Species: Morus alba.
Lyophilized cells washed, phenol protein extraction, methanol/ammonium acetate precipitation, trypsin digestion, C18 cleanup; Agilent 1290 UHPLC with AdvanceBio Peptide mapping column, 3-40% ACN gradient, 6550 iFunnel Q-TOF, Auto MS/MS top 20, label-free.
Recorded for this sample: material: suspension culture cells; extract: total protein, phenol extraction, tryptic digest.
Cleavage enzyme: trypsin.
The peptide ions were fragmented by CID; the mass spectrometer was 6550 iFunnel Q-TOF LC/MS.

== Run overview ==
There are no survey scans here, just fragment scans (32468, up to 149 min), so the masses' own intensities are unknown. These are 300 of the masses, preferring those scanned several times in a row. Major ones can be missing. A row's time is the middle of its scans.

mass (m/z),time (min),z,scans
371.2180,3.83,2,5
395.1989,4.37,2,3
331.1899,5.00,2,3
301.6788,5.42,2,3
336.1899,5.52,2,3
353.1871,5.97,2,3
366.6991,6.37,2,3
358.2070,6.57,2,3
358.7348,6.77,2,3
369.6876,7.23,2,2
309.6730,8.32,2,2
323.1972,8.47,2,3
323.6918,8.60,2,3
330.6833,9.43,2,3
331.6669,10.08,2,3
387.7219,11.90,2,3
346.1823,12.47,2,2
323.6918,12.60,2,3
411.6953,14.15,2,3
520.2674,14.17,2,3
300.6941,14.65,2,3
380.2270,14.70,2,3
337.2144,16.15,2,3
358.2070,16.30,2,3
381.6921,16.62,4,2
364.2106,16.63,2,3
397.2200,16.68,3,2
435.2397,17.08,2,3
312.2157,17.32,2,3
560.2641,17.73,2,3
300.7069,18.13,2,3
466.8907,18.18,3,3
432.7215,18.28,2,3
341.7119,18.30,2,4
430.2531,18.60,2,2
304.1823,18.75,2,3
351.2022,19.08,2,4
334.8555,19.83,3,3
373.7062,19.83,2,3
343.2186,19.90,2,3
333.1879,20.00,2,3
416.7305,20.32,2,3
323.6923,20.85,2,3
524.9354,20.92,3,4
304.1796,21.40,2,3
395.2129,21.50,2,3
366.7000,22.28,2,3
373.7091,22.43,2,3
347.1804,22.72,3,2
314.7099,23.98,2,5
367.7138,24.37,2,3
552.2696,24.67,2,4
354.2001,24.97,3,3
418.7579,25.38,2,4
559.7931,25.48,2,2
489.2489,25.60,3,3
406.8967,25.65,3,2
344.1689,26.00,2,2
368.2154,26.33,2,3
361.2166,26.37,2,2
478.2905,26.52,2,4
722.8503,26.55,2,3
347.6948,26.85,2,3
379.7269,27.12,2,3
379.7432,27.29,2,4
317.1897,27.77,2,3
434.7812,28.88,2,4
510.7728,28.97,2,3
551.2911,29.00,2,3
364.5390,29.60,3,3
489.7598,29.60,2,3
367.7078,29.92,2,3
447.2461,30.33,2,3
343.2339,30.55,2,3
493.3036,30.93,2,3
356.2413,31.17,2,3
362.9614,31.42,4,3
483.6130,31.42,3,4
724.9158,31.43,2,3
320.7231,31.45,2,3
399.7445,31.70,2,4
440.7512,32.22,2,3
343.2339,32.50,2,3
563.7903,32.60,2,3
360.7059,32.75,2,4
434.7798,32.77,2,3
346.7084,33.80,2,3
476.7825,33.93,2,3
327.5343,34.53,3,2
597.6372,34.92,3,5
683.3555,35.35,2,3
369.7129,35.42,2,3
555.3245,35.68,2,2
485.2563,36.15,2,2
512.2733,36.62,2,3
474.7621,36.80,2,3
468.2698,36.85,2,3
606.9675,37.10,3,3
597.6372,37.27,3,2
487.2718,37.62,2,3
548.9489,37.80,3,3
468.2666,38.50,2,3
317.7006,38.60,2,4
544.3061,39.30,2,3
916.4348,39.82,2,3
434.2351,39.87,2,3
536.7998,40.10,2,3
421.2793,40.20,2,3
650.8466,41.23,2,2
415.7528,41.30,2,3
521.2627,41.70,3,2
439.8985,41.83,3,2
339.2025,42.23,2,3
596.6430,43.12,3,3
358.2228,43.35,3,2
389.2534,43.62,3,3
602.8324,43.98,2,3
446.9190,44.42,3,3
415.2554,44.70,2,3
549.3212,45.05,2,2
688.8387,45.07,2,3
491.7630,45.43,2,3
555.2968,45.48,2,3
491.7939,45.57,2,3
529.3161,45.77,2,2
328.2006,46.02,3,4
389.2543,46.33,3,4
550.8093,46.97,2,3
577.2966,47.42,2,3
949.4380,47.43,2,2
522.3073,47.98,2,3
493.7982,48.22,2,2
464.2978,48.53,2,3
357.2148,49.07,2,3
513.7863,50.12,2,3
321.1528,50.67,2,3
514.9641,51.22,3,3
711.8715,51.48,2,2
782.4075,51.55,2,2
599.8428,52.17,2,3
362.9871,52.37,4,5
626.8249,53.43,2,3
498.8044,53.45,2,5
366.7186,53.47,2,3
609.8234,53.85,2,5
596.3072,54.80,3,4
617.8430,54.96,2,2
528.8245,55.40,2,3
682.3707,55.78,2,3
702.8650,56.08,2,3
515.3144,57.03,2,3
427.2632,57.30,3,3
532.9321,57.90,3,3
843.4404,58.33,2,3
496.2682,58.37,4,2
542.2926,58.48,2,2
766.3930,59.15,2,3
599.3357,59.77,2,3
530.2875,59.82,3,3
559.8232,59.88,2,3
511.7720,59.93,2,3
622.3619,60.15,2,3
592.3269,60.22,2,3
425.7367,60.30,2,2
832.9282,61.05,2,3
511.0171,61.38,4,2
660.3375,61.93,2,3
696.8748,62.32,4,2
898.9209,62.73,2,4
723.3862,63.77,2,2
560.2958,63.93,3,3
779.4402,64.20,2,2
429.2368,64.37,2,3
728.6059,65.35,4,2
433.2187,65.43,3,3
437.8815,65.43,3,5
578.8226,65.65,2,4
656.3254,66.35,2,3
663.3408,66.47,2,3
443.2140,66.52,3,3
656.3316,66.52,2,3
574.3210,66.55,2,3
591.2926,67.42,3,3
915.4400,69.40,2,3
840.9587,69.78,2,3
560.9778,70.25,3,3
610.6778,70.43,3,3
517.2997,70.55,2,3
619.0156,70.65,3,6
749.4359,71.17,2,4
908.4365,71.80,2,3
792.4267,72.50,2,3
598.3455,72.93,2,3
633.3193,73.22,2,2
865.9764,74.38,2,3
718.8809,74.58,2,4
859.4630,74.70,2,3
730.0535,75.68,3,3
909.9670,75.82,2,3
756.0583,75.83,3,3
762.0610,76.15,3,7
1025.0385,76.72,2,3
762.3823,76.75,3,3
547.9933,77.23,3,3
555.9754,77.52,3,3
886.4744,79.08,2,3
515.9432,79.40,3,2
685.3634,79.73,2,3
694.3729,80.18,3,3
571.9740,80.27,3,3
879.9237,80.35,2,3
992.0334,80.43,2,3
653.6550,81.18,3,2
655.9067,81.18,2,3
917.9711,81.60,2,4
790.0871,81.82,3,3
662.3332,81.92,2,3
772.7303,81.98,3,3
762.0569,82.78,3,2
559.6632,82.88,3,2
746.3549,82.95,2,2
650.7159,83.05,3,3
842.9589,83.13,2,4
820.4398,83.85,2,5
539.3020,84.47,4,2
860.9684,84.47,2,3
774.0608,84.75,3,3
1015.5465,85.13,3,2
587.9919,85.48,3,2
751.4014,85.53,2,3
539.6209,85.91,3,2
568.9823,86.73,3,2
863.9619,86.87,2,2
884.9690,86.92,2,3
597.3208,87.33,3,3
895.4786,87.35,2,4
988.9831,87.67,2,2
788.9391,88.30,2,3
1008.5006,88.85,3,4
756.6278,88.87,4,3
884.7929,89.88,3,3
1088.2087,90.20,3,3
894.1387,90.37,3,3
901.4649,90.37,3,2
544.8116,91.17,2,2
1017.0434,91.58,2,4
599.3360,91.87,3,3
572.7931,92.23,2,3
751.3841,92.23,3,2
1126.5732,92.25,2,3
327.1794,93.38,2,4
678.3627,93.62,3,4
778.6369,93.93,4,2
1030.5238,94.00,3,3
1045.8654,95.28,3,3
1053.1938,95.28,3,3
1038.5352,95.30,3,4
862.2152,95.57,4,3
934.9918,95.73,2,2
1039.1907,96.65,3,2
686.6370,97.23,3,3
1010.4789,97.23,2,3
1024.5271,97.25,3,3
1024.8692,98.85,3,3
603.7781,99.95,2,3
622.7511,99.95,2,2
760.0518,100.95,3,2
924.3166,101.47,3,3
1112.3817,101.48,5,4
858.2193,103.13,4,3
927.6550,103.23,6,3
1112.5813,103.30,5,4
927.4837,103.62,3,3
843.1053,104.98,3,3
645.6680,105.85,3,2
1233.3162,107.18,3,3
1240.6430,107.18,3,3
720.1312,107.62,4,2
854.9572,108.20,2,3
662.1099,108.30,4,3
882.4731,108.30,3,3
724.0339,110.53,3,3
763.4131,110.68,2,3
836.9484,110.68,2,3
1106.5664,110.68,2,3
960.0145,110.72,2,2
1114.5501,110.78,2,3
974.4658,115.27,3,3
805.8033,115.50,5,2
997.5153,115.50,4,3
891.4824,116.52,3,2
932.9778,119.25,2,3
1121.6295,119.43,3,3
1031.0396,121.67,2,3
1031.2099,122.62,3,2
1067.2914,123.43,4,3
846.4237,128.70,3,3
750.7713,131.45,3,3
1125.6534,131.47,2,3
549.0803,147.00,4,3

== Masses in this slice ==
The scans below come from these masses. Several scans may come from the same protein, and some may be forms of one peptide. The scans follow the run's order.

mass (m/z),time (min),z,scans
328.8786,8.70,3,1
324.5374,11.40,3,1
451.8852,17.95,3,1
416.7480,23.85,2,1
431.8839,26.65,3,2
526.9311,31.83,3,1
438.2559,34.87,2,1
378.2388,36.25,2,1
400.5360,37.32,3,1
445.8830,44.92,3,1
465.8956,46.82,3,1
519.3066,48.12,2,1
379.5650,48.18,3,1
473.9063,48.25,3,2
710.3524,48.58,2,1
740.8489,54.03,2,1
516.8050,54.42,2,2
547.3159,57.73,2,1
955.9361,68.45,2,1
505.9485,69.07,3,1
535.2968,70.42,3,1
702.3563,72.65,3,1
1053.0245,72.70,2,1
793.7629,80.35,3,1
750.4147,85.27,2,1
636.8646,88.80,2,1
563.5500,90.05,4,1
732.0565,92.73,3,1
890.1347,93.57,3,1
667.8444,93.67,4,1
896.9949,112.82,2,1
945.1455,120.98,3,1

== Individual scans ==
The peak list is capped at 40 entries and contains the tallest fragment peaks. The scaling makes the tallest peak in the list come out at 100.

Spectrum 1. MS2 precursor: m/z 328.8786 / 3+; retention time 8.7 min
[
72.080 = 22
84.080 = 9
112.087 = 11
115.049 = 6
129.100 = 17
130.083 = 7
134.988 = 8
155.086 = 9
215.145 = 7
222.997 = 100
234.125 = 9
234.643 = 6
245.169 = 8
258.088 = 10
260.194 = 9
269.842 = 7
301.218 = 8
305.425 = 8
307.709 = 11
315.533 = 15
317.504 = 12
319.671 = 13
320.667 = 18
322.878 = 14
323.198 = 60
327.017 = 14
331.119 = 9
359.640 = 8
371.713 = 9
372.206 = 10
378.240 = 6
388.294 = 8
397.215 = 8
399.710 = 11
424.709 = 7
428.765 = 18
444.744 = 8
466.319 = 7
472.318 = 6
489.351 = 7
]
Peaks accounted for: immonium V (72.08), immonium K-NH3 (84.08), y4²⁺ (245.17), precursor-H2O³⁺ (322.88), precursor-NH3³⁺ (323.20), y3 (388.29), b5 (397.22), y9²⁺ (428.77), y4-NH3 (472.32)
Top candidate: KGPGGVTIKK
Probability: 90%
From: Profilin (L484_006986, W9SH04, Morus notabilis)

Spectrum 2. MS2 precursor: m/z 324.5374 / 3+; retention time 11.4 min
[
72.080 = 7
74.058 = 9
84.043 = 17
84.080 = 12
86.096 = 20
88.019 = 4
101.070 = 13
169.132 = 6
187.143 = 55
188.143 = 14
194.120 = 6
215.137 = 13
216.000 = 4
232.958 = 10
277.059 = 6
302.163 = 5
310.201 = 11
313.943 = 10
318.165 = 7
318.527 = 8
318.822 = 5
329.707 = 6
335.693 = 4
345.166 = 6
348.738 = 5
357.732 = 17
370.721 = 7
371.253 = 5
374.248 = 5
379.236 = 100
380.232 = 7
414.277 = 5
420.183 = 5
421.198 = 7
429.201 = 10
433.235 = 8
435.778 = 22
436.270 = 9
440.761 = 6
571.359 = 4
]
Peaks accounted for: immonium V (72.08), immonium K-NH3 (84.08), immonium L/I (86.10), a2 (187.14), b2 (215.14), y5²⁺ (329.71), y6-NH3²⁺ (370.72), y6²⁺ (379.24), y7²⁺ (435.78), y4 (571.36)
Top candidate: TLVSRPKK[Carbamyl]
Probability: 80%
From: Polyphenol oxidase (L484_012131, W9RDC2, Morus notabilis), if the peptide is right

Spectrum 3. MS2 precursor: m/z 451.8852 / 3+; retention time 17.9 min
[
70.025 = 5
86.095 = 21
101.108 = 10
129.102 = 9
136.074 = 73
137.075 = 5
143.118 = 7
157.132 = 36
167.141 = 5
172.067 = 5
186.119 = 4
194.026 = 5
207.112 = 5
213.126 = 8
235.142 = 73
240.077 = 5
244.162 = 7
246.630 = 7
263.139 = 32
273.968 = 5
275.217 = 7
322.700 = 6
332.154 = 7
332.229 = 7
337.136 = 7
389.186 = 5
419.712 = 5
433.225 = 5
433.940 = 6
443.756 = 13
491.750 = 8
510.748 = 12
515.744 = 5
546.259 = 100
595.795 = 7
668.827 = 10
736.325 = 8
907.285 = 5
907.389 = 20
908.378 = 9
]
Peaks accounted for: immonium L/I (86.10), immonium K (101.11), y1-H2O (129.10), immonium Y (136.07), a2 (235.14), y4²⁺ (246.63), b2 (263.14), y3 (332.23), y9²⁺ (510.75), y10²⁺ (546.26), y11²⁺ (595.80), y6 (736.33), y8 (907.39)
Top candidate: YVAIGNEDC[Carbamidomethyl]GKK
Probability: 99%
From: non-reducing end alpha-L-arabinofuranosidase (L484_027934, W9SI03, Morus notabilis)

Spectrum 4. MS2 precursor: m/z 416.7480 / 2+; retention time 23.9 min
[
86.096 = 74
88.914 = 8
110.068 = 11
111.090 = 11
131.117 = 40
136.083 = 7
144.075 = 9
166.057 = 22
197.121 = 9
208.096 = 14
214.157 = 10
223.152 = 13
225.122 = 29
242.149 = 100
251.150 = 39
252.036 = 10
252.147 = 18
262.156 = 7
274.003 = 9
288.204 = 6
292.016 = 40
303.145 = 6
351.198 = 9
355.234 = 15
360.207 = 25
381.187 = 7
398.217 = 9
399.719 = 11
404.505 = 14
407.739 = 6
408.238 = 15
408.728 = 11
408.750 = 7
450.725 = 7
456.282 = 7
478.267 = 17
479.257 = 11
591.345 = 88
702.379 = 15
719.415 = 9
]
Peaks accounted for: immonium L/I (86.10), a2 (214.16), b2-NH3 (225.12), b2 (242.15), y6-H2O²⁺ (351.20), b3 (355.23), y6²⁺ (360.21), precursor-H2O²⁺ (407.74), precursor-NH3²⁺ (408.24), b4 (456.28), y4 (478.27), y5 (591.35), y6-NH3 (702.38), y6 (719.42)
Top candidate: LQLTTTR
Probability: 95%
From: non-reducing end alpha-L-arabinofuranosidase (L484_027934, W9SI03, Morus notabilis)

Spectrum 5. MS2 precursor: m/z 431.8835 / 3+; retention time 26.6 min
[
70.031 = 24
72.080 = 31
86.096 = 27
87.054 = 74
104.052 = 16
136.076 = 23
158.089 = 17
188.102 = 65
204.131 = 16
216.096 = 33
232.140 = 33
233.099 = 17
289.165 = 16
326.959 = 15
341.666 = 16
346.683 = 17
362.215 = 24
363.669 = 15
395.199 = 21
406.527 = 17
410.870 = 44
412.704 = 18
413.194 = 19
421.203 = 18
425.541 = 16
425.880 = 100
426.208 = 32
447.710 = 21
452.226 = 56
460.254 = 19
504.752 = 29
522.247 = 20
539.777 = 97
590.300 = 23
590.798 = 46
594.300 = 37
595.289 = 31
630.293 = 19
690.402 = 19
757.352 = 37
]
Peaks accounted for: immonium L/I (86.10), a1 (87.05), immonium Y (136.08), y1-NH3 (158.09), a2 (188.10), b2 (216.10), y2 (232.14), b6-H2O²⁺ (341.67), y3 (395.20), b8-H2O²⁺ (412.70), b8-NH3²⁺ (413.19), precursor-H2O³⁺ (425.88), precursor-NH3³⁺ (426.21), y8²⁺ (447.71), y4 (452.23), y10²⁺ (539.78), y11²⁺ (590.30), y6 (594.30), y7 (757.35)
Top candidate: NTALHYAAGYGR
Probability: 99%
From: Ankyrin repeat domain-containing protein 2 (L484_013768, W9QLS3, Morus notabilis)

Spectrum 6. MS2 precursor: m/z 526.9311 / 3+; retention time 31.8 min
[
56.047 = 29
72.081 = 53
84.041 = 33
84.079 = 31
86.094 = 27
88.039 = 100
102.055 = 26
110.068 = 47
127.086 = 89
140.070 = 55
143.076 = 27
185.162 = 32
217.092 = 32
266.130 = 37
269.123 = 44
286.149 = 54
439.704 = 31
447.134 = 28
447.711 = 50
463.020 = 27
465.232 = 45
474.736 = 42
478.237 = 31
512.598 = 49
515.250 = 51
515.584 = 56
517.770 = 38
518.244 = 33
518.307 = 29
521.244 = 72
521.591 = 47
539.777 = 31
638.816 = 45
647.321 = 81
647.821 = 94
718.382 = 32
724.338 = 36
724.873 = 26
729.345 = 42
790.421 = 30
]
Peaks accounted for: nothing assigned
Top candidate: unidentified

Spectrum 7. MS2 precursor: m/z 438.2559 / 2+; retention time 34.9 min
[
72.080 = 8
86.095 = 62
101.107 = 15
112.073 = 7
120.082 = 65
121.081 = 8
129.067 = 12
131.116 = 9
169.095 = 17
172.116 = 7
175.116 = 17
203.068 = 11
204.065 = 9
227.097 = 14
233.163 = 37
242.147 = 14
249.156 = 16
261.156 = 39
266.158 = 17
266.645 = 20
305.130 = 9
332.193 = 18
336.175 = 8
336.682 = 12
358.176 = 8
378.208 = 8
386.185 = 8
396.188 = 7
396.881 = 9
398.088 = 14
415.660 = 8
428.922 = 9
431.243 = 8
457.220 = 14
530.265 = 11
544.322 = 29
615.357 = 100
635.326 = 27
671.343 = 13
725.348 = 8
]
Peaks accounted for: immonium L/I (86.10), immonium F (120.08), y1 (175.12), a2 (233.16), int IQ (242.15), b2 (261.16), b3 (332.19), y3 (431.24), y4 (544.32), y5 (615.36)
Top candidate: FLAIQQR
Probability: 80%
From: Uncharacterized protein (L484_020251, W9RMN5, Morus notabilis), if the peptide is right

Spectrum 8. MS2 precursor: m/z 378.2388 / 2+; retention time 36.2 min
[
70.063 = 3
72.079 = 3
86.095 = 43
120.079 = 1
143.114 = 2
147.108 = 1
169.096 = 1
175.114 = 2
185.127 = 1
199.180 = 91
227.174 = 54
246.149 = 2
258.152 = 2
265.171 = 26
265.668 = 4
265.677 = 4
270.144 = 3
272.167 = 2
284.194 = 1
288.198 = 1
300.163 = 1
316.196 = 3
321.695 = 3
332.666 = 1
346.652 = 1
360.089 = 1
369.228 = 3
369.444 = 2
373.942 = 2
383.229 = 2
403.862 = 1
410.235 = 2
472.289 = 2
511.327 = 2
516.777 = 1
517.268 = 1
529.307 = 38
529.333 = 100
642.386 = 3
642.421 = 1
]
Peaks accounted for: immonium P (70.06), immonium L/I (86.10), y1 (175.11), a2 (199.18), b2 (227.17), y2 (272.17), b3 (284.19), y6²⁺ (321.70), precursor-H2O²⁺ (369.23), y4 (472.29), y5 (529.31), y6 (642.39)
Top candidate: LIGSIPR
Probability: 70%
From: Homoserine kinase (L484_013723, W9QLK0, Morus notabilis), if the peptide is right

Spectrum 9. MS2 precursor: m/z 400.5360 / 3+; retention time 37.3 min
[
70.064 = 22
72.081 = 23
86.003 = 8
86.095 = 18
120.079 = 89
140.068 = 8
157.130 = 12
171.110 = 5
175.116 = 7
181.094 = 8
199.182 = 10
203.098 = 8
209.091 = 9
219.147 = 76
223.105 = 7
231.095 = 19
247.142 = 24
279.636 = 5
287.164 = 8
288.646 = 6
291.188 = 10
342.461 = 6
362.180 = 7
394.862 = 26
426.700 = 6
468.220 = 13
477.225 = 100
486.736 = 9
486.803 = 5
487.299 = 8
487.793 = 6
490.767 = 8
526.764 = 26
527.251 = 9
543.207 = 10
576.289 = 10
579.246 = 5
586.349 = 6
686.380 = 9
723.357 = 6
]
Peaks accounted for: immonium V (72.08), immonium F (120.08), y1 (175.12), a2 (219.15), int TE (231.10), b2 (247.14), y4-H2O²⁺ (279.64), y4²⁺ (288.65), y5²⁺ (362.18), precursor-NH3³⁺ (394.86), y6²⁺ (426.70), y7-H2O²⁺ (468.22), y7²⁺ (477.23), y8²⁺ (526.76), y4 (576.29), y5 (723.36)
Top candidate: FVTEFHTYR
Probability: 90%
From: Pyrabactin resistance 1 protein (A0A6G8IS14, Morus alba)

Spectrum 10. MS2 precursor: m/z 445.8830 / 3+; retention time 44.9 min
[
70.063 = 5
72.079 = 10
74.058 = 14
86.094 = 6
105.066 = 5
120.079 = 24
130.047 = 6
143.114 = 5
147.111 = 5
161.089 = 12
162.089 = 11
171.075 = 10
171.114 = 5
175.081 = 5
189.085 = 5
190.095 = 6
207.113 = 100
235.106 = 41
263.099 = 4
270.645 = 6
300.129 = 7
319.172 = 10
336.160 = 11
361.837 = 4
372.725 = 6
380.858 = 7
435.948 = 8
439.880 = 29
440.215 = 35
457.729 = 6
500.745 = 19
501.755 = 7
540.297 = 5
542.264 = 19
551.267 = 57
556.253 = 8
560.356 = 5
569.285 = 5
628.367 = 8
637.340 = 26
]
Peaks accounted for: nothing assigned
Top candidate: unidentified

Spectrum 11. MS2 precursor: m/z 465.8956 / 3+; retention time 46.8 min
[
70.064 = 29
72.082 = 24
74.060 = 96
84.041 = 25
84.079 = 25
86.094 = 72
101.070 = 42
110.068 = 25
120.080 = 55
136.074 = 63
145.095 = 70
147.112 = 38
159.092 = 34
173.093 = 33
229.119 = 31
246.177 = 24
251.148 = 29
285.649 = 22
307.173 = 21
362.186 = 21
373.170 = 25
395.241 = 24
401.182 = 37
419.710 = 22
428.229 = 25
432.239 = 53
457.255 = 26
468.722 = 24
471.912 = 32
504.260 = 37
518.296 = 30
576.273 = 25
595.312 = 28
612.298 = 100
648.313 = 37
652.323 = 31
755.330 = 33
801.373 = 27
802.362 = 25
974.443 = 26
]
Peaks accounted for: immonium V (72.08), y1²⁺ (74.06), immonium K-NH3 (84.08), immonium L/I (86.09), immonium H (110.07), immonium F (120.08), immonium Y (136.07), a2 (145.10), y1 (147.11), b2 (173.09), int EV (229.12), y2 (246.18), int LH (251.15), b5²⁺ (285.65), b8²⁺ (401.18), y4 (432.24), y5 (595.31), y11²⁺ (612.30), y6 (652.32), y7 (755.33), b8 (801.37)
Top candidate: TALHFACGYGEVK
Probability: 99%
From: Ankyrin repeat domain-containing protein 2 (L484_013768, W9QLS3, Morus notabilis)

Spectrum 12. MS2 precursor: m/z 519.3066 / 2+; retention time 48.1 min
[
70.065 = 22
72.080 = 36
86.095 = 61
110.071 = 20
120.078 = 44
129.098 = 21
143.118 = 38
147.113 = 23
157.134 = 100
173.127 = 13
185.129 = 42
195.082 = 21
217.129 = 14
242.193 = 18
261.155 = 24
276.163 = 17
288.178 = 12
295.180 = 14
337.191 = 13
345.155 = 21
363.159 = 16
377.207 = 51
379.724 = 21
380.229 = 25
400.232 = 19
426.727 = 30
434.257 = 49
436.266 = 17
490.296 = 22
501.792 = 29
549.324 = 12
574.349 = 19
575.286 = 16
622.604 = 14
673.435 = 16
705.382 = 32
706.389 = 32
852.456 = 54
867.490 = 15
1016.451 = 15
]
Peaks accounted for: immonium V (72.08), immonium L/I (86.10), immonium H (110.07), a2 (143.12), y1 (147.11), y9²⁺ (434.26), y6 (574.35), y7 (673.44), y9 (867.49)
Top candidate: GIGHVSIGGLK
Probability: 30%
From: Polyphenol oxidase (L484_012131, W9RDC2, Morus notabilis), if the peptide is right

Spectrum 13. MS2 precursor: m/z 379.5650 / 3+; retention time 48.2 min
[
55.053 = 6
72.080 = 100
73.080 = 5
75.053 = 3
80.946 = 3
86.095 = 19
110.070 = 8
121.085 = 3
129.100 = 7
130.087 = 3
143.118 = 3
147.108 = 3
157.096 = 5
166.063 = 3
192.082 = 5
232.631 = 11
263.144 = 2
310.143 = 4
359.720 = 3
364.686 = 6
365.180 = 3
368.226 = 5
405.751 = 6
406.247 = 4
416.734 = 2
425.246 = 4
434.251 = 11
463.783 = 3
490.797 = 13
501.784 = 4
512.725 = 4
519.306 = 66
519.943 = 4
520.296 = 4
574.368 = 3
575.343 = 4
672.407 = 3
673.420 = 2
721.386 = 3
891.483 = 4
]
Peaks accounted for: immonium V (72.08), immonium L/I (86.10), immonium H (110.07), a2 (129.10), y1-NH3 (130.09), b2 (157.10), b5²⁺ (232.63), y8²⁺ (405.75), y9-H2O²⁺ (425.25), y9²⁺ (434.25), y10²⁺ (490.80), y11²⁺ (519.31), y7 (673.42)
Top candidate: VGIGHVSIGGLK
Probability: 90%
From: Polyphenol oxidase (L484_012131, W9RDC2, Morus notabilis)

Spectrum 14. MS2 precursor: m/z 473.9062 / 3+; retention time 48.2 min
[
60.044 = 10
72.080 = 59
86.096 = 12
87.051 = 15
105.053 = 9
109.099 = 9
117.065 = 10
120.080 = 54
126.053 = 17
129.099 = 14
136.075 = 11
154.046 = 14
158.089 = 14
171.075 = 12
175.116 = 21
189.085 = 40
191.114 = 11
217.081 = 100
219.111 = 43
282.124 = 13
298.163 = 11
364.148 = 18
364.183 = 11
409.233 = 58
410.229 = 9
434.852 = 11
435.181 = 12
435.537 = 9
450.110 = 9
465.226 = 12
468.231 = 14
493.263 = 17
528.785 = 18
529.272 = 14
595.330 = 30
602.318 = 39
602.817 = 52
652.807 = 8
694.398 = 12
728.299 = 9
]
Peaks accounted for: a1 (60.04), immonium V (72.08), immonium F (120.08), y1 (175.12), a2 (189.09), b2 (217.08), int FA (219.11), b3 (364.15), y3 (409.23), b4 (435.18), precursor-NH3³⁺ (468.23), y9²⁺ (493.26), y10²⁺ (528.79), y5 (595.33), y11²⁺ (602.32), y11²⁺ isotope (602.82), y6 (694.40)
Top candidate: SEFAGSFVSVPHR
Probability: 99%
From: Polyphenol oxidase (L484_012131, W9RDC2, Morus notabilis)

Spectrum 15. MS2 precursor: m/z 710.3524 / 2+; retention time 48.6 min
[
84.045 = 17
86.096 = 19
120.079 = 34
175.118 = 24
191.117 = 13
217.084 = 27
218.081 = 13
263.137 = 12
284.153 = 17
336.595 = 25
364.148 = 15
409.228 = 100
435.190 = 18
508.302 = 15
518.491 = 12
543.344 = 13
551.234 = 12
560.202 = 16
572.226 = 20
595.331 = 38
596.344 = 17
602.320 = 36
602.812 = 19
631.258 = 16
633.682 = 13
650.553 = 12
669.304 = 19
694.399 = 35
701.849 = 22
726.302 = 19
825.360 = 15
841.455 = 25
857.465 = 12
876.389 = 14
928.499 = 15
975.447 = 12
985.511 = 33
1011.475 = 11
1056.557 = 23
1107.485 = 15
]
The same neutral mass as scan 14, in a different charge state and at about the same time. Shared peaks include scan 14's b2, b3, b4, y1, y3, y5, y6 and y11²⁺.
Peaks accounted for: immonium E-H2O (84.05), immonium F (120.08), y1 (175.12), b2 (217.08), b3 (364.15), y3 (409.23), b4 (435.19), y4 (508.30), y5 (595.33), y11²⁺ (602.32), y6 (694.40), precursor-NH3²⁺ (701.85), b7 (726.30), y7 (841.46), y8 (928.50), y9 (985.51), b10 (1011.48), y10 (1056.56)
Top candidate: SEFAGSFVSVPHR
Probability: 99%
From: Polyphenol oxidase (L484_012131, W9RDC2, Morus notabilis)

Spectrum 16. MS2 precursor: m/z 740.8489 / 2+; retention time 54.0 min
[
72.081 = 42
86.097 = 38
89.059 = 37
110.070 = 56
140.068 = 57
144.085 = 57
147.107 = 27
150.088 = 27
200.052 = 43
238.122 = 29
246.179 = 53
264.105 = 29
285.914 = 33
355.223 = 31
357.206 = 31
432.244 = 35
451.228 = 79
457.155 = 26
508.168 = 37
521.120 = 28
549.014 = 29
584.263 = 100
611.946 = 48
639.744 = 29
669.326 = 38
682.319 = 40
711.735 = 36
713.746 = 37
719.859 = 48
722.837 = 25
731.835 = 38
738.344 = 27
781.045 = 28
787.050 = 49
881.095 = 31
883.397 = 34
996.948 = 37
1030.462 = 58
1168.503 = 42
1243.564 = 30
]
Peaks accounted for: immonium V (72.08), immonium L/I (86.10), immonium H (110.07), y2 (246.18), y4 (432.24), b4 (451.23), y10²⁺ (584.26), b6 (669.33), precursor-H2O²⁺ (731.84), y8 (883.40), y9 (1030.46)
Top candidate: [Formyl]-TALHFAC[Carbamidomethyl]GYGEVK
Probability: 65%
Runners-up: T[Formyl]ALHFAC[Carbamidomethyl]GYGEVK (confidence 15%)
Positional isomers that this scan does not fully resolve.
From: Ankyrin repeat domain-containing protein 2 (L484_013768, W9QLS3, Morus notabilis), if the peptide is right

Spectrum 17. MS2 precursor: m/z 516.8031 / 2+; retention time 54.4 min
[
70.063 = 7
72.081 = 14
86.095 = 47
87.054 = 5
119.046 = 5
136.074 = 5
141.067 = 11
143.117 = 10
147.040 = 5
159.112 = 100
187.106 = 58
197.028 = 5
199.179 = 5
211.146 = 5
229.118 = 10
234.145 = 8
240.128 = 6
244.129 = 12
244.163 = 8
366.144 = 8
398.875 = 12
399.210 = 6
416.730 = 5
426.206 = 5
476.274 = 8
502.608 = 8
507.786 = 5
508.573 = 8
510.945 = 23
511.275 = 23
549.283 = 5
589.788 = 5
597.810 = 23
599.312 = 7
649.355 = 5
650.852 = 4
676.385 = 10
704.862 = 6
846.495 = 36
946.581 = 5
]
Peaks accounted for: immonium V (72.08), immonium L/I (86.10), a2 (159.11), b2 (187.11), b3 (244.13), y4 (476.27), precursor-H2O²⁺ (507.79), y6 (676.39), y8 (846.50)
Top candidate: SVGLSLSLEK
Probability: 90%
From: Homoserine kinase (L484_013723, W9QLK0, Morus notabilis)

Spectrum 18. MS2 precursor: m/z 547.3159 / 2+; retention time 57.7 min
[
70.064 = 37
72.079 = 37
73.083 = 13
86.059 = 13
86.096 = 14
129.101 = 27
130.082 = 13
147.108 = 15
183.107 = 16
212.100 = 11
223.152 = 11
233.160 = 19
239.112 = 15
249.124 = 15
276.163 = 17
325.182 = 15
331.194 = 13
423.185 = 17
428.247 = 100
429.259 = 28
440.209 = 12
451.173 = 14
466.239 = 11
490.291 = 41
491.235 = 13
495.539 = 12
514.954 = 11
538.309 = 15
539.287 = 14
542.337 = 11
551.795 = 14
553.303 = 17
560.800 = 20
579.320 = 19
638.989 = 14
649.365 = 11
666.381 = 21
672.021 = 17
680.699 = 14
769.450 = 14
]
Peaks accounted for: immonium P (70.06), immonium L/I (86.10), y1-H2O (129.10), b2 (212.10), b3 (325.18), y3 (331.19), b4-NH3 (423.19), y4 (428.25), b4 (440.21), y9²⁺ (490.29), precursor-H2O²⁺ (538.31), b5 (553.30), b6-NH3 (649.37), b6 (666.38), y7 (769.45)
Top candidate: NPLDLLPPSK
Probability: 99%
From: Elongation factor 1-gamma (L484_011642, W9RN06, Morus notabilis)

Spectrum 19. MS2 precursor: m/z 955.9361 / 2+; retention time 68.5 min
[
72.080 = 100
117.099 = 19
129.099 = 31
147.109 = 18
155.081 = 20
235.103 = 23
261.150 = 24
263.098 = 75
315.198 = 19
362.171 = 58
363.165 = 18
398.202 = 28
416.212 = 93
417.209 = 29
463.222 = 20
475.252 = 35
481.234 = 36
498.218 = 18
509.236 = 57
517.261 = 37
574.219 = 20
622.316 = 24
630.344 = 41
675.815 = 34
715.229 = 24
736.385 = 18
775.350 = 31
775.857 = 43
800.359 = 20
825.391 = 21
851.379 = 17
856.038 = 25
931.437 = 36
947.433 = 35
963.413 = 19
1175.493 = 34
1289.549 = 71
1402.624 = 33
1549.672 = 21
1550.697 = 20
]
Peaks accounted for: immonium V (72.08), y1 (147.11), int GP (155.08), a2 (235.10), b2 (263.10), b3 (362.17), y4-H2O (398.20), y4 (416.21), int DVFI (475.25), b4 (509.24), y5 (517.26), b5 (622.32), y6 (630.34), y14²⁺ (775.35), y14²⁺ isotope (775.86), b7 (851.38), y9 (931.44), precursor-NH3²⁺ (947.43), b8-NH3 (963.41), y11 (1175.49), y12 (1289.55), y13 (1402.62), y14 (1549.67)
Top candidate: FDVFINDEDDALTGPDK
Probability: 99%
From: Polyphenol oxidase (L484_012131, W9RDC2, Morus notabilis)

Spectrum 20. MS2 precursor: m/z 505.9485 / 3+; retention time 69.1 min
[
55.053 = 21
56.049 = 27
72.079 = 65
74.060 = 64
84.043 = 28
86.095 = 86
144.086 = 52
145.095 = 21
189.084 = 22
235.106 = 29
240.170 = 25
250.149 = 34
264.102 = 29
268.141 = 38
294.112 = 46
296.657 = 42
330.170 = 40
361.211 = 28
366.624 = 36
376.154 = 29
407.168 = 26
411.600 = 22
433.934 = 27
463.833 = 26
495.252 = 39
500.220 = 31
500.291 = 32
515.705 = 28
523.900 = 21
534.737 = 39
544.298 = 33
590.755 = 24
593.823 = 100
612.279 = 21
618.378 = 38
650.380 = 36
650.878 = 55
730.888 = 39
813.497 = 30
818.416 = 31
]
Peaks accounted for: immonium V (72.08), a1 (74.06), immonium L/I (86.10), a2 (189.08), b3 (330.17), y9²⁺ (544.30), y10²⁺ (593.82), y11-CH4SO²⁺ (618.38), y11²⁺ (650.38), y11²⁺ isotope (650.88)
Top candidate: TDLVQM[Oxidation]LADLKPR
Probability: 75%
From: non-reducing end alpha-L-arabinofuranosidase (L484_027934, W9SI03, Morus notabilis), if the peptide is right

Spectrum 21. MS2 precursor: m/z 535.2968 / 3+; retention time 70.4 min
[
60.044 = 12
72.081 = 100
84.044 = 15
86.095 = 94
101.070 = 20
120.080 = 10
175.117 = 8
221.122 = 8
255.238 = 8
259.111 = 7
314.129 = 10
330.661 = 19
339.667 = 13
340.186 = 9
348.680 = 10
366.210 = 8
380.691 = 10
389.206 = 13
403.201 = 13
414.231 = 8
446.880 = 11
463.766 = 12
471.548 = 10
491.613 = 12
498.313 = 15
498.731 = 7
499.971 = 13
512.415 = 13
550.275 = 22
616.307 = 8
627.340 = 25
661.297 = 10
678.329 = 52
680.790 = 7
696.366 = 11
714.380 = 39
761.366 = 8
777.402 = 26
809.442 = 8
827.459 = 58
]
Peaks accounted for: immonium S (60.04), immonium V (72.08), immonium E-H2O (84.04), immonium L/I (86.10), immonium Q (101.07), immonium F (120.08), y1 (175.12), y5²⁺ (339.67), y6-NH3²⁺ (380.69), y6²⁺ (389.21), y3 (403.20), b7²⁺ (414.23), b8²⁺ (463.77), b4 (498.31), y4 (550.28), b5 (627.34), y5-NH3 (661.30), y5 (678.33), b6-H2O (696.37), b6 (714.38), y6 (777.40), b7-H2O (809.44), b7 (827.46)
Top candidate: RLDLESLVQFNNR
Probability: 90%
From: Nucleoporin autopeptidase (L484_011825, W9SV07, Morus notabilis)

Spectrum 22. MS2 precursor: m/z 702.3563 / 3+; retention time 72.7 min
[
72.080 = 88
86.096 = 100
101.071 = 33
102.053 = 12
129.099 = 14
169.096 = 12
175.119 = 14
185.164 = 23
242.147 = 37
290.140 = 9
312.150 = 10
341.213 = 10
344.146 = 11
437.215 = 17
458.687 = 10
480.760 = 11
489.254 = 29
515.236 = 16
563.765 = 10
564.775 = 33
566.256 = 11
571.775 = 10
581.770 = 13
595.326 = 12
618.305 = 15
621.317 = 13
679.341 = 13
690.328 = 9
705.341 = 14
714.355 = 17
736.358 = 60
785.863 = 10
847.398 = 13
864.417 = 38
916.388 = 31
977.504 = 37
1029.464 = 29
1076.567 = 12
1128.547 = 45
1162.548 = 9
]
Peaks accounted for: immonium V (72.08), immonium L/I (86.10), immonium Q (101.07), a1 (102.05), y1 (175.12), int DEV (344.15), y3 (437.22), y8²⁺ (489.25), b9²⁺ (515.24), b10²⁺ (564.78), y4 (566.26), y10²⁺ (595.33), b11²⁺ (621.32), y5 (679.34), b13-NH3²⁺ (705.34), y6 (736.36), y7-NH3 (847.40), y7 (864.42), b8 (916.39), y8 (977.50), b9 (1029.46), y9 (1076.57), b10 (1128.55)
Top candidate: EKDEADEVLVIQGIEFDR
Probability: 99%
From: Polyphenol oxidase (L484_012131, W9RDC2, Morus notabilis)

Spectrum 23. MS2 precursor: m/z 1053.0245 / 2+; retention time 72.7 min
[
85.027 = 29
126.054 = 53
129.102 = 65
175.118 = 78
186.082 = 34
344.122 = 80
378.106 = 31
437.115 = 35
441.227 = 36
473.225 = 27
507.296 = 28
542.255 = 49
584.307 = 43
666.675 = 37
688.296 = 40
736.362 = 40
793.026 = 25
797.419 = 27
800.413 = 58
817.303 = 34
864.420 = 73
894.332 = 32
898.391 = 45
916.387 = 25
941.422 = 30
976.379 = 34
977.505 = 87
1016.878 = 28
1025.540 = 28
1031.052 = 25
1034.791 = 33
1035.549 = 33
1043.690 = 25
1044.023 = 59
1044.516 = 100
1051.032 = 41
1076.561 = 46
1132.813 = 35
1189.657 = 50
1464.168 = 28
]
The same neutral mass as scan 22, at another charge and at about the same time. Shared peaks include that scan's b8, y1, y6, y7 and y8.
Peaks accounted for: y1 (175.12), y6 (736.36), y7 (864.42), b8 (916.39), y8 (977.51), precursor-H2O²⁺ (1044.02), precursor-NH3²⁺ (1044.52), y10 (1189.66)
Top candidate: EKDEADEVLVIQGIEFDR
Probability: 90%
From: Polyphenol oxidase (L484_012131, W9RDC2, Morus notabilis)

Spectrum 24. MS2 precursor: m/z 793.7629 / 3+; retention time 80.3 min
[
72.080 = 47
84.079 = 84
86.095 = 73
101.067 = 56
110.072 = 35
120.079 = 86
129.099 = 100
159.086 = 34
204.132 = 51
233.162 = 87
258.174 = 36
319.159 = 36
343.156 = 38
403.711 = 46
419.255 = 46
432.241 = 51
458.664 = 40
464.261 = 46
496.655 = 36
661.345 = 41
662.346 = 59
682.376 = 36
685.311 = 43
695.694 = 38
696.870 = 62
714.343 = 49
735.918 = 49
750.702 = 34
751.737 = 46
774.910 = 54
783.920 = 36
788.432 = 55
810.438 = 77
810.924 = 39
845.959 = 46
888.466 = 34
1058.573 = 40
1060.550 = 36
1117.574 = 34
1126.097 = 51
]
Peaks accounted for: immonium V (72.08), immonium K-NH3 (84.08), immonium L/I (86.10), immonium H (110.07), y2 (204.13), y3 (319.16), int NLD (343.16), y4 (432.24), b8²⁺ (464.26), b12²⁺ (661.35), y13²⁺ (662.35), b13²⁺ (696.87), y15-NH3²⁺ (774.91), y8 (888.47), y10 (1058.57), y21-NH3²⁺ (1117.57), y21²⁺ (1126.10)
Top candidate: KEC[Carbamidomethyl]VALLLEHGAAVTLQNLDGK
Probability: 90%
From: Ankyrin repeat domain-containing protein 2 (L484_013768, W9QLS3, Morus notabilis)

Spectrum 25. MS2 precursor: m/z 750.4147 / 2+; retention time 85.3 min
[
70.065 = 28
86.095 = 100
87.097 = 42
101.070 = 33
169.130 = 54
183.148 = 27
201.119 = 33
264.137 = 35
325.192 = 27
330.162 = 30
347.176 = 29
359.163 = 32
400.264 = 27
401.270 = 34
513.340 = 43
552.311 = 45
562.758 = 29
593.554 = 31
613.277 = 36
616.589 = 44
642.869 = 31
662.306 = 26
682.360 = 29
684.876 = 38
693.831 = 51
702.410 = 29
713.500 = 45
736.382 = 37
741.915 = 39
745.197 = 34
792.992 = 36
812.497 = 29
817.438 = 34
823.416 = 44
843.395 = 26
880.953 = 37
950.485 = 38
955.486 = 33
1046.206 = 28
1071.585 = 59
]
Peaks accounted for: immonium P (70.07), immonium L/I (86.10), immonium Q (101.07), b3 (330.16), y3 (400.26), precursor-NH3²⁺ (741.92), y7 (812.50), y9 (1071.59)
Top candidate: TDLVQMLADLKPR
Probability: 90%
From: non-reducing end alpha-L-arabinofuranosidase (L484_027934, W9SI03, Morus notabilis)

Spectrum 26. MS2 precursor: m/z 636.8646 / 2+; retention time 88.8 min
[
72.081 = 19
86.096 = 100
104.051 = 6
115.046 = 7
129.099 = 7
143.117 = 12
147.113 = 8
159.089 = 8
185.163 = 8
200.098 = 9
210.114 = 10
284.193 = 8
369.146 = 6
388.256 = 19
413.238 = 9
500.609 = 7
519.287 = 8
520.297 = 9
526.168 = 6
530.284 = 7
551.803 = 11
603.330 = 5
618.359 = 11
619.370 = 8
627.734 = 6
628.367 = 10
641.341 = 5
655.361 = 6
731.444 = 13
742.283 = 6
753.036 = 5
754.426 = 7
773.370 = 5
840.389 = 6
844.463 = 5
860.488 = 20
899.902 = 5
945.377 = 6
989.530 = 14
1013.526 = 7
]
Peaks accounted for: immonium V (72.08), immonium L/I (86.10), immonium M (104.05), a2 (143.12), y1 (147.11), b3 (284.19), y4 (388.26), b4 (413.24), y5 (519.29), y10²⁺ (551.80), y6 (618.36), b6 (655.36), y7 (731.44), b7 (754.43), y8 (860.49), y9 (989.53), b10 (1013.53)
Top candidate: LGLEELVMAGLK
Probability: 99%
From: Homoserine kinase (L484_013723, W9QLK0, Morus notabilis)

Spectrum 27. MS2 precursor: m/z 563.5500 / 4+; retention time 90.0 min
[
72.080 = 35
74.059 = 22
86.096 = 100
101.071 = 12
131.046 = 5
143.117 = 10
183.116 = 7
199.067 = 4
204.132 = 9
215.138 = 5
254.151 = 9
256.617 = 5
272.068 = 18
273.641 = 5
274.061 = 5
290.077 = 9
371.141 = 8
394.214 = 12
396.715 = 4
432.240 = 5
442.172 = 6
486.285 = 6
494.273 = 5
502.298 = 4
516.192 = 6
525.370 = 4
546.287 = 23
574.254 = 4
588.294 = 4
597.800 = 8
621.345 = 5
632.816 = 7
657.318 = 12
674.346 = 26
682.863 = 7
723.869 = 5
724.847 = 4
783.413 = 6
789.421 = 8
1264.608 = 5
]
Against scan 24, this peptide measures about 128.10 Da lighter. Shared peaks include that scan's y2 and y4. Shifted by that mass, divided by the ion's charge: scan 24's b13²⁺ to 632.82 (b12²⁺ here).
Peaks accounted for: immonium V (72.08), y1²⁺ (74.06), immonium L/I (86.10), immonium Q (101.07), y2 (204.13), int TL (215.14), b2-H2O (272.07), y5²⁺ (273.64), b2 (290.08), b3-H2O (371.14), y7²⁺ (394.21), y4 (432.24), b4-H2O (442.17), y9²⁺ (494.27), y5 (546.29), b11-H2O²⁺ (588.29), b12²⁺ (632.82), y6-NH3 (657.32), y6 (674.35), b14-H2O²⁺ (723.87), y15²⁺ (783.41), b15²⁺ (789.42), b12 (1264.61)
Top candidate: EC[Carbamidomethyl]VALLLEHGAAVTLQNLDGK
Probability: 90%
From: Ankyrin repeat domain-containing protein 2 (L484_013768, W9QLS3, Morus notabilis)

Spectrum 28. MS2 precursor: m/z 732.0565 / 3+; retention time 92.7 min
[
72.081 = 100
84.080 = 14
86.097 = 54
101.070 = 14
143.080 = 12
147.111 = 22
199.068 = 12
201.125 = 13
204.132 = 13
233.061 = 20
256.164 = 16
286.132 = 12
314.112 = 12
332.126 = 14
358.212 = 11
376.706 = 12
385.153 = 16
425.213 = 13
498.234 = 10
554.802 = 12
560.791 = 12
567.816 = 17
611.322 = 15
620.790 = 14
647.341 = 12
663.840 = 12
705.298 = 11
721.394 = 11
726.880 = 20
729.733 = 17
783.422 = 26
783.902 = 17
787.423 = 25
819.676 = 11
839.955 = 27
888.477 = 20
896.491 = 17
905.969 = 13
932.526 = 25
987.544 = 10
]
Peaks accounted for: immonium V (72.08), immonium K-NH3 (84.08), immonium L/I (86.10), immonium Q (101.07), int AA (143.08), y1 (147.11), y2 (204.13), b2 (233.06), b3-H2O (314.11), b3 (332.13), b4-H2O (385.15), b5-H2O (498.23), b6-H2O (611.32), y14²⁺ (726.88), y15²⁺ (783.42), y7 (787.42), y16²⁺ (839.96), y8 (888.48), y17²⁺ (896.49), y9 (987.54)
Top candidate: ECVALLLEHGAAVTLQNLDGK
Probability: 99%
From: Ankyrin repeat domain-containing protein 2 (L484_013768, W9QLS3, Morus notabilis)

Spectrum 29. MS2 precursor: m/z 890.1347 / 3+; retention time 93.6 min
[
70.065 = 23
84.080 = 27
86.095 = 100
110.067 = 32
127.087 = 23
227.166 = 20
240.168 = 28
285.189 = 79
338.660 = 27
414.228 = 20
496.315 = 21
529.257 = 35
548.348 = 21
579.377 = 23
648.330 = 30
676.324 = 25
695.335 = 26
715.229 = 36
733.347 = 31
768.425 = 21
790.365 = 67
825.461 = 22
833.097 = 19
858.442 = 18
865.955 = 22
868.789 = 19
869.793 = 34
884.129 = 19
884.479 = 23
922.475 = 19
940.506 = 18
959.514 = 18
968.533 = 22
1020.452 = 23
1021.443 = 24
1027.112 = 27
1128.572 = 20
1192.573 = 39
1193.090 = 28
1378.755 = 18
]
Peaks accounted for: immonium P (70.07), immonium K-NH3 (84.08), immonium L/I (86.10), b2 (285.19), y6²⁺ (338.66), b3 (414.23), b4 (529.26), y6 (676.32), b6-H2O (695.34), y7 (733.35), b13²⁺ (768.43), y8 (790.37), precursor-H2O³⁺ (884.13), b17-H2O²⁺ (959.51), b17²⁺ (968.53), y10 (1020.45), y22²⁺ (1192.57)
Top candidate: IK[Carbamyl]EDPSLKPILEEIETGGPAAMMR
Probability: 25%
Runners-up: [Carbamyl]-IKEDPSLKPILEEIETGGPAAMMR (confidence 15%)
Positional isomers that this scan does not fully resolve.
From: Ankyrin repeat domain-containing protein 2 (L484_013768, W9QLS3, Morus notabilis), if the peptide is right

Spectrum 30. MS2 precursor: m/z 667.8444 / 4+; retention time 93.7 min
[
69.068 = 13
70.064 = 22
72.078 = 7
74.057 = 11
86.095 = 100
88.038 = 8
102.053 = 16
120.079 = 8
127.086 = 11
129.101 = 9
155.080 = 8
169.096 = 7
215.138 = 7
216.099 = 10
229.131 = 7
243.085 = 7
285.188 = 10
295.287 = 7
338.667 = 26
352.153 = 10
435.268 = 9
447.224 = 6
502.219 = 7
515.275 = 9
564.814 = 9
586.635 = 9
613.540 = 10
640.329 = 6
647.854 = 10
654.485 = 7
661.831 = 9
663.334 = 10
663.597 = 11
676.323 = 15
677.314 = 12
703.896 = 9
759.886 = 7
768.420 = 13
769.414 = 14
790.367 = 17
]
Peaks accounted for: immonium P (70.06), immonium L/I (86.10), immonium D (88.04), immonium E (102.05), int GP-CO (127.09), int GP (155.08), int PA (169.10), int TGG (216.10), b2 (285.19), y6²⁺ (338.67), y10-NH3²⁺ (502.22), precursor-H2O⁴⁺ (663.33), precursor-NH3⁴⁺ (663.60), y6 (676.32), b12²⁺ (703.90), b13²⁺ (768.42), y8 (790.37)
Top candidate: IK[Carbamyl]EDPSLKPILEEIETGGPAAMMR
Probability: 25%
Runners-up: [Carbamyl]-IKEDPSLKPILEEIETGGPAAMMR (confidence 5%)
Positional isomers that this scan does not fully resolve.
From: Ankyrin repeat domain-containing protein 2 (L484_013768, W9QLS3, Morus notabilis), if the peptide is right

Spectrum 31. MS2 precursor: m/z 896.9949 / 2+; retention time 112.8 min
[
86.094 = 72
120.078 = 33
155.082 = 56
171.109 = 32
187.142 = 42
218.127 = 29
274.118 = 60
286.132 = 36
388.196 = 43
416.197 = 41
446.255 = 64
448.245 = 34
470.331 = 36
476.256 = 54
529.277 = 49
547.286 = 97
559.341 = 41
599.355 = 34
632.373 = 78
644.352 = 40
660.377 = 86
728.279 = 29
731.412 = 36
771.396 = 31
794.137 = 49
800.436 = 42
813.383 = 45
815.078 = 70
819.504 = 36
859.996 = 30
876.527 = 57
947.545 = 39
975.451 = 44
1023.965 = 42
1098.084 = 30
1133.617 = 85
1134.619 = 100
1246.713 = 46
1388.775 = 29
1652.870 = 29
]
Peaks accounted for: immonium L/I (86.09), immonium F (120.08), b3-H2O (274.12), y4 (446.26), b5 (476.26), b6-H2O (529.28), b6 (547.29), y5 (559.34), a7 (632.37), b7 (660.38), y7 (819.50), y8 (876.53), y9 (947.55), y11 (1133.62), y11 isotope (1134.62), y12 (1246.71), y14 (1388.78)
Top candidate: GSFLAALGEAGFLIGLEK
Probability: 99%
From: non-reducing end alpha-L-arabinofuranosidase (L484_027934, W9SI03, Morus notabilis)

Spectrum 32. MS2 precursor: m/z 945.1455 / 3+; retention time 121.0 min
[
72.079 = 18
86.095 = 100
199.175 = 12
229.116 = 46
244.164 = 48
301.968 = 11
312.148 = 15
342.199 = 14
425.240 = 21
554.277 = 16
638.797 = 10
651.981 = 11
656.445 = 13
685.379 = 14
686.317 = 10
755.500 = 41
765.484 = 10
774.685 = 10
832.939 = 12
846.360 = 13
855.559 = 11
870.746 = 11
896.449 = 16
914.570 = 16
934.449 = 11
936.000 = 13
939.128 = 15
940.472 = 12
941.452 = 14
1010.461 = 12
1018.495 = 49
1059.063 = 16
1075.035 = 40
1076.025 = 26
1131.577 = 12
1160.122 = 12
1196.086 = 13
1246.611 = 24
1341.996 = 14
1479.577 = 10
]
Peaks accounted for: immonium V (72.08), immonium L/I (86.10), b2 (229.12), y2 (244.16), b3 (342.20), b4-H2O (425.24), b5-H2O (554.28), y6 (656.45), b6 (685.38), y7 (755.50), y16²⁺ (896.45), precursor-H2O³⁺ (939.13), y18²⁺ (1018.50), y19²⁺ (1075.04), y20²⁺ (1131.58), y21²⁺ (1196.09), y22²⁺ (1246.61)
Top candidate: LDITELLEDLDAEEDENVVVTLVPK plus a sodium ion in place of a proton (+21.982 Da), site not determined
Probability: 40%
From: Polyphenol oxidase (L484_012131, W9RDC2, Morus notabilis), if the peptide is right

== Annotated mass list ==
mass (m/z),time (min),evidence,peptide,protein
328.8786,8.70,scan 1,KGPGGVTIKK,Profilin (W9SH04)
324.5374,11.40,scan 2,TLVSRPKK[Carbamyl] (uncertain),"Polyphenol oxidase (W9RDC2), if the peptide is right"
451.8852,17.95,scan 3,YVAIGNEDC[Carbamidomethyl]GKK,non-reducing end alpha-L-arabinofuranosidase (W9SI03)
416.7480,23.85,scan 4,LQLTTTR,non-reducing end alpha-L-arabinofuranosidase (W9SI03)
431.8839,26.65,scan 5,NTALHYAAGYGR,Ankyrin repeat domain-containing protein 2 (W9QLS3)
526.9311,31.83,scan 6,not assigned,-
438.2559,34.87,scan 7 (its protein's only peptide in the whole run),FLAIQQR (uncertain),"Uncharacterized protein (W9RMN5), if the peptide is right (rests on one peptide)"
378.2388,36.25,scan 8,LIGSIPR (uncertain),"Homoserine kinase (W9QLK0), if the peptide is right"
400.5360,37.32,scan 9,FVTEFHTYR,Pyrabactin resistance 1 protein (A0A6G8IS14)
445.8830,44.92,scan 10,not assigned,-
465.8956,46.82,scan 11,TALHFACGYGEVK,Ankyrin repeat domain-containing protein 2 (W9QLS3)
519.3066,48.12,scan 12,GIGHVSIGGLK (only a guess),"Polyphenol oxidase (W9RDC2), if the peptide is right"
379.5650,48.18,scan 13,VGIGHVSIGGLK,Polyphenol oxidase (W9RDC2)
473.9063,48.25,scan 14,SEFAGSFVSVPHR,Polyphenol oxidase (W9RDC2)
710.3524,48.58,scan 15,SEFAGSFVSVPHR,Polyphenol oxidase (W9RDC2)
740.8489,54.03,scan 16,[Formyl]-TALHFAC[Carbamidomethyl]GYGEVK (uncertain),"Ankyrin repeat domain-containing protein 2 (W9QLS3), if the peptide is right"
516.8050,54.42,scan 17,SVGLSLSLEK,Homoserine kinase (W9QLK0)
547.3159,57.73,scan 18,NPLDLLPPSK,Elongation factor 1-gamma (W9RN06)
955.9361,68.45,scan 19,FDVFINDEDDALTGPDK,Polyphenol oxidase (W9RDC2)
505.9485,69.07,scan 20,TDLVQM[Oxidation]LADLKPR (uncertain),"non-reducing end alpha-L-arabinofuranosidase (W9SI03), if the peptide is right"
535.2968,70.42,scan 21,RLDLESLVQFNNR,Nucleoporin autopeptidase (W9SV07)
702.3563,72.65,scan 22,EKDEADEVLVIQGIEFDR,Polyphenol oxidase (W9RDC2)
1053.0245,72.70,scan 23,EKDEADEVLVIQGIEFDR,Polyphenol oxidase (W9RDC2)
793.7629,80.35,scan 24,KEC[Carbamidomethyl]VALLLEHGAAVTLQNLDGK,Ankyrin repeat domain-containing protein 2 (W9QLS3)
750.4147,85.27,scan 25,TDLVQMLADLKPR,non-reducing end alpha-L-arabinofuranosidase (W9SI03)
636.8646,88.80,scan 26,LGLEELVMAGLK,Homoserine kinase (W9QLK0)
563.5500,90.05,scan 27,EC[Carbamidomethyl]VALLLEHGAAVTLQNLDGK,Ankyrin repeat domain-containing protein 2 (W9QLS3)
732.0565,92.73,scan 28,ECVALLLEHGAAVTLQNLDGK,Ankyrin repeat domain-containing protein 2 (W9QLS3)
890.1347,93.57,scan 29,IK[Carbamyl]EDPSLKPILEEIETGGPAAMMR (only a guess),"Ankyrin repeat domain-containing protein 2 (W9QLS3), if the peptide is right"
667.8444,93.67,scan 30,IK[Carbamyl]EDPSLKPILEEIETGGPAAMMR (only a guess),"Ankyrin repeat domain-containing protein 2 (W9QLS3), if the peptide is right"
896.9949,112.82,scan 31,GSFLAALGEAGFLIGLEK,non-reducing end alpha-L-arabinofuranosidase (W9SI03)
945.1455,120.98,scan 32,LDITELLEDLDAEEDENVVVTLVPK + a sodium ion in place of a proton (+21.982 Da) (site open) (only a guess),"Polyphenol oxidase (W9RDC2), if the peptide is right"

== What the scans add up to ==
- Scans 3, 4, 25 and 31: 4 peptides of non-reducing end alpha-L-arabinofuranosidase (L484_027934, W9SI03, Morus notabilis). These scans cover residues 216-222, 246-258, 346-357 and 440-457 of its 620 residues. Scan 20 may belong here too.
- Scans 5, 11, 24, 27 and 28: 4 peptides of Ankyrin repeat domain-containing protein 2 (L484_013768, W9QLS3, Morus notabilis). These scans cover residues 341-353 and 373-406 of its 430 residues. Scans 16, 29 and 30 may belong here too.
- Scans 13, 14, 15, 19, 22 and 23: 4 peptides of Polyphenol oxidase (L484_012131, W9RDC2, Morus notabilis). These scans cover residues 495-512, 518-547 and 585-596 of its 601 residues. Scans 2, 12 and 32 may belong here too.
- Scans 17 and 26: 2 peptides of Homoserine kinase (L484_013723, W9QLK0, Morus notabilis). These scans cover residues 130-139 and 169-180 of its 368 residues. Scan 8 may belong here too.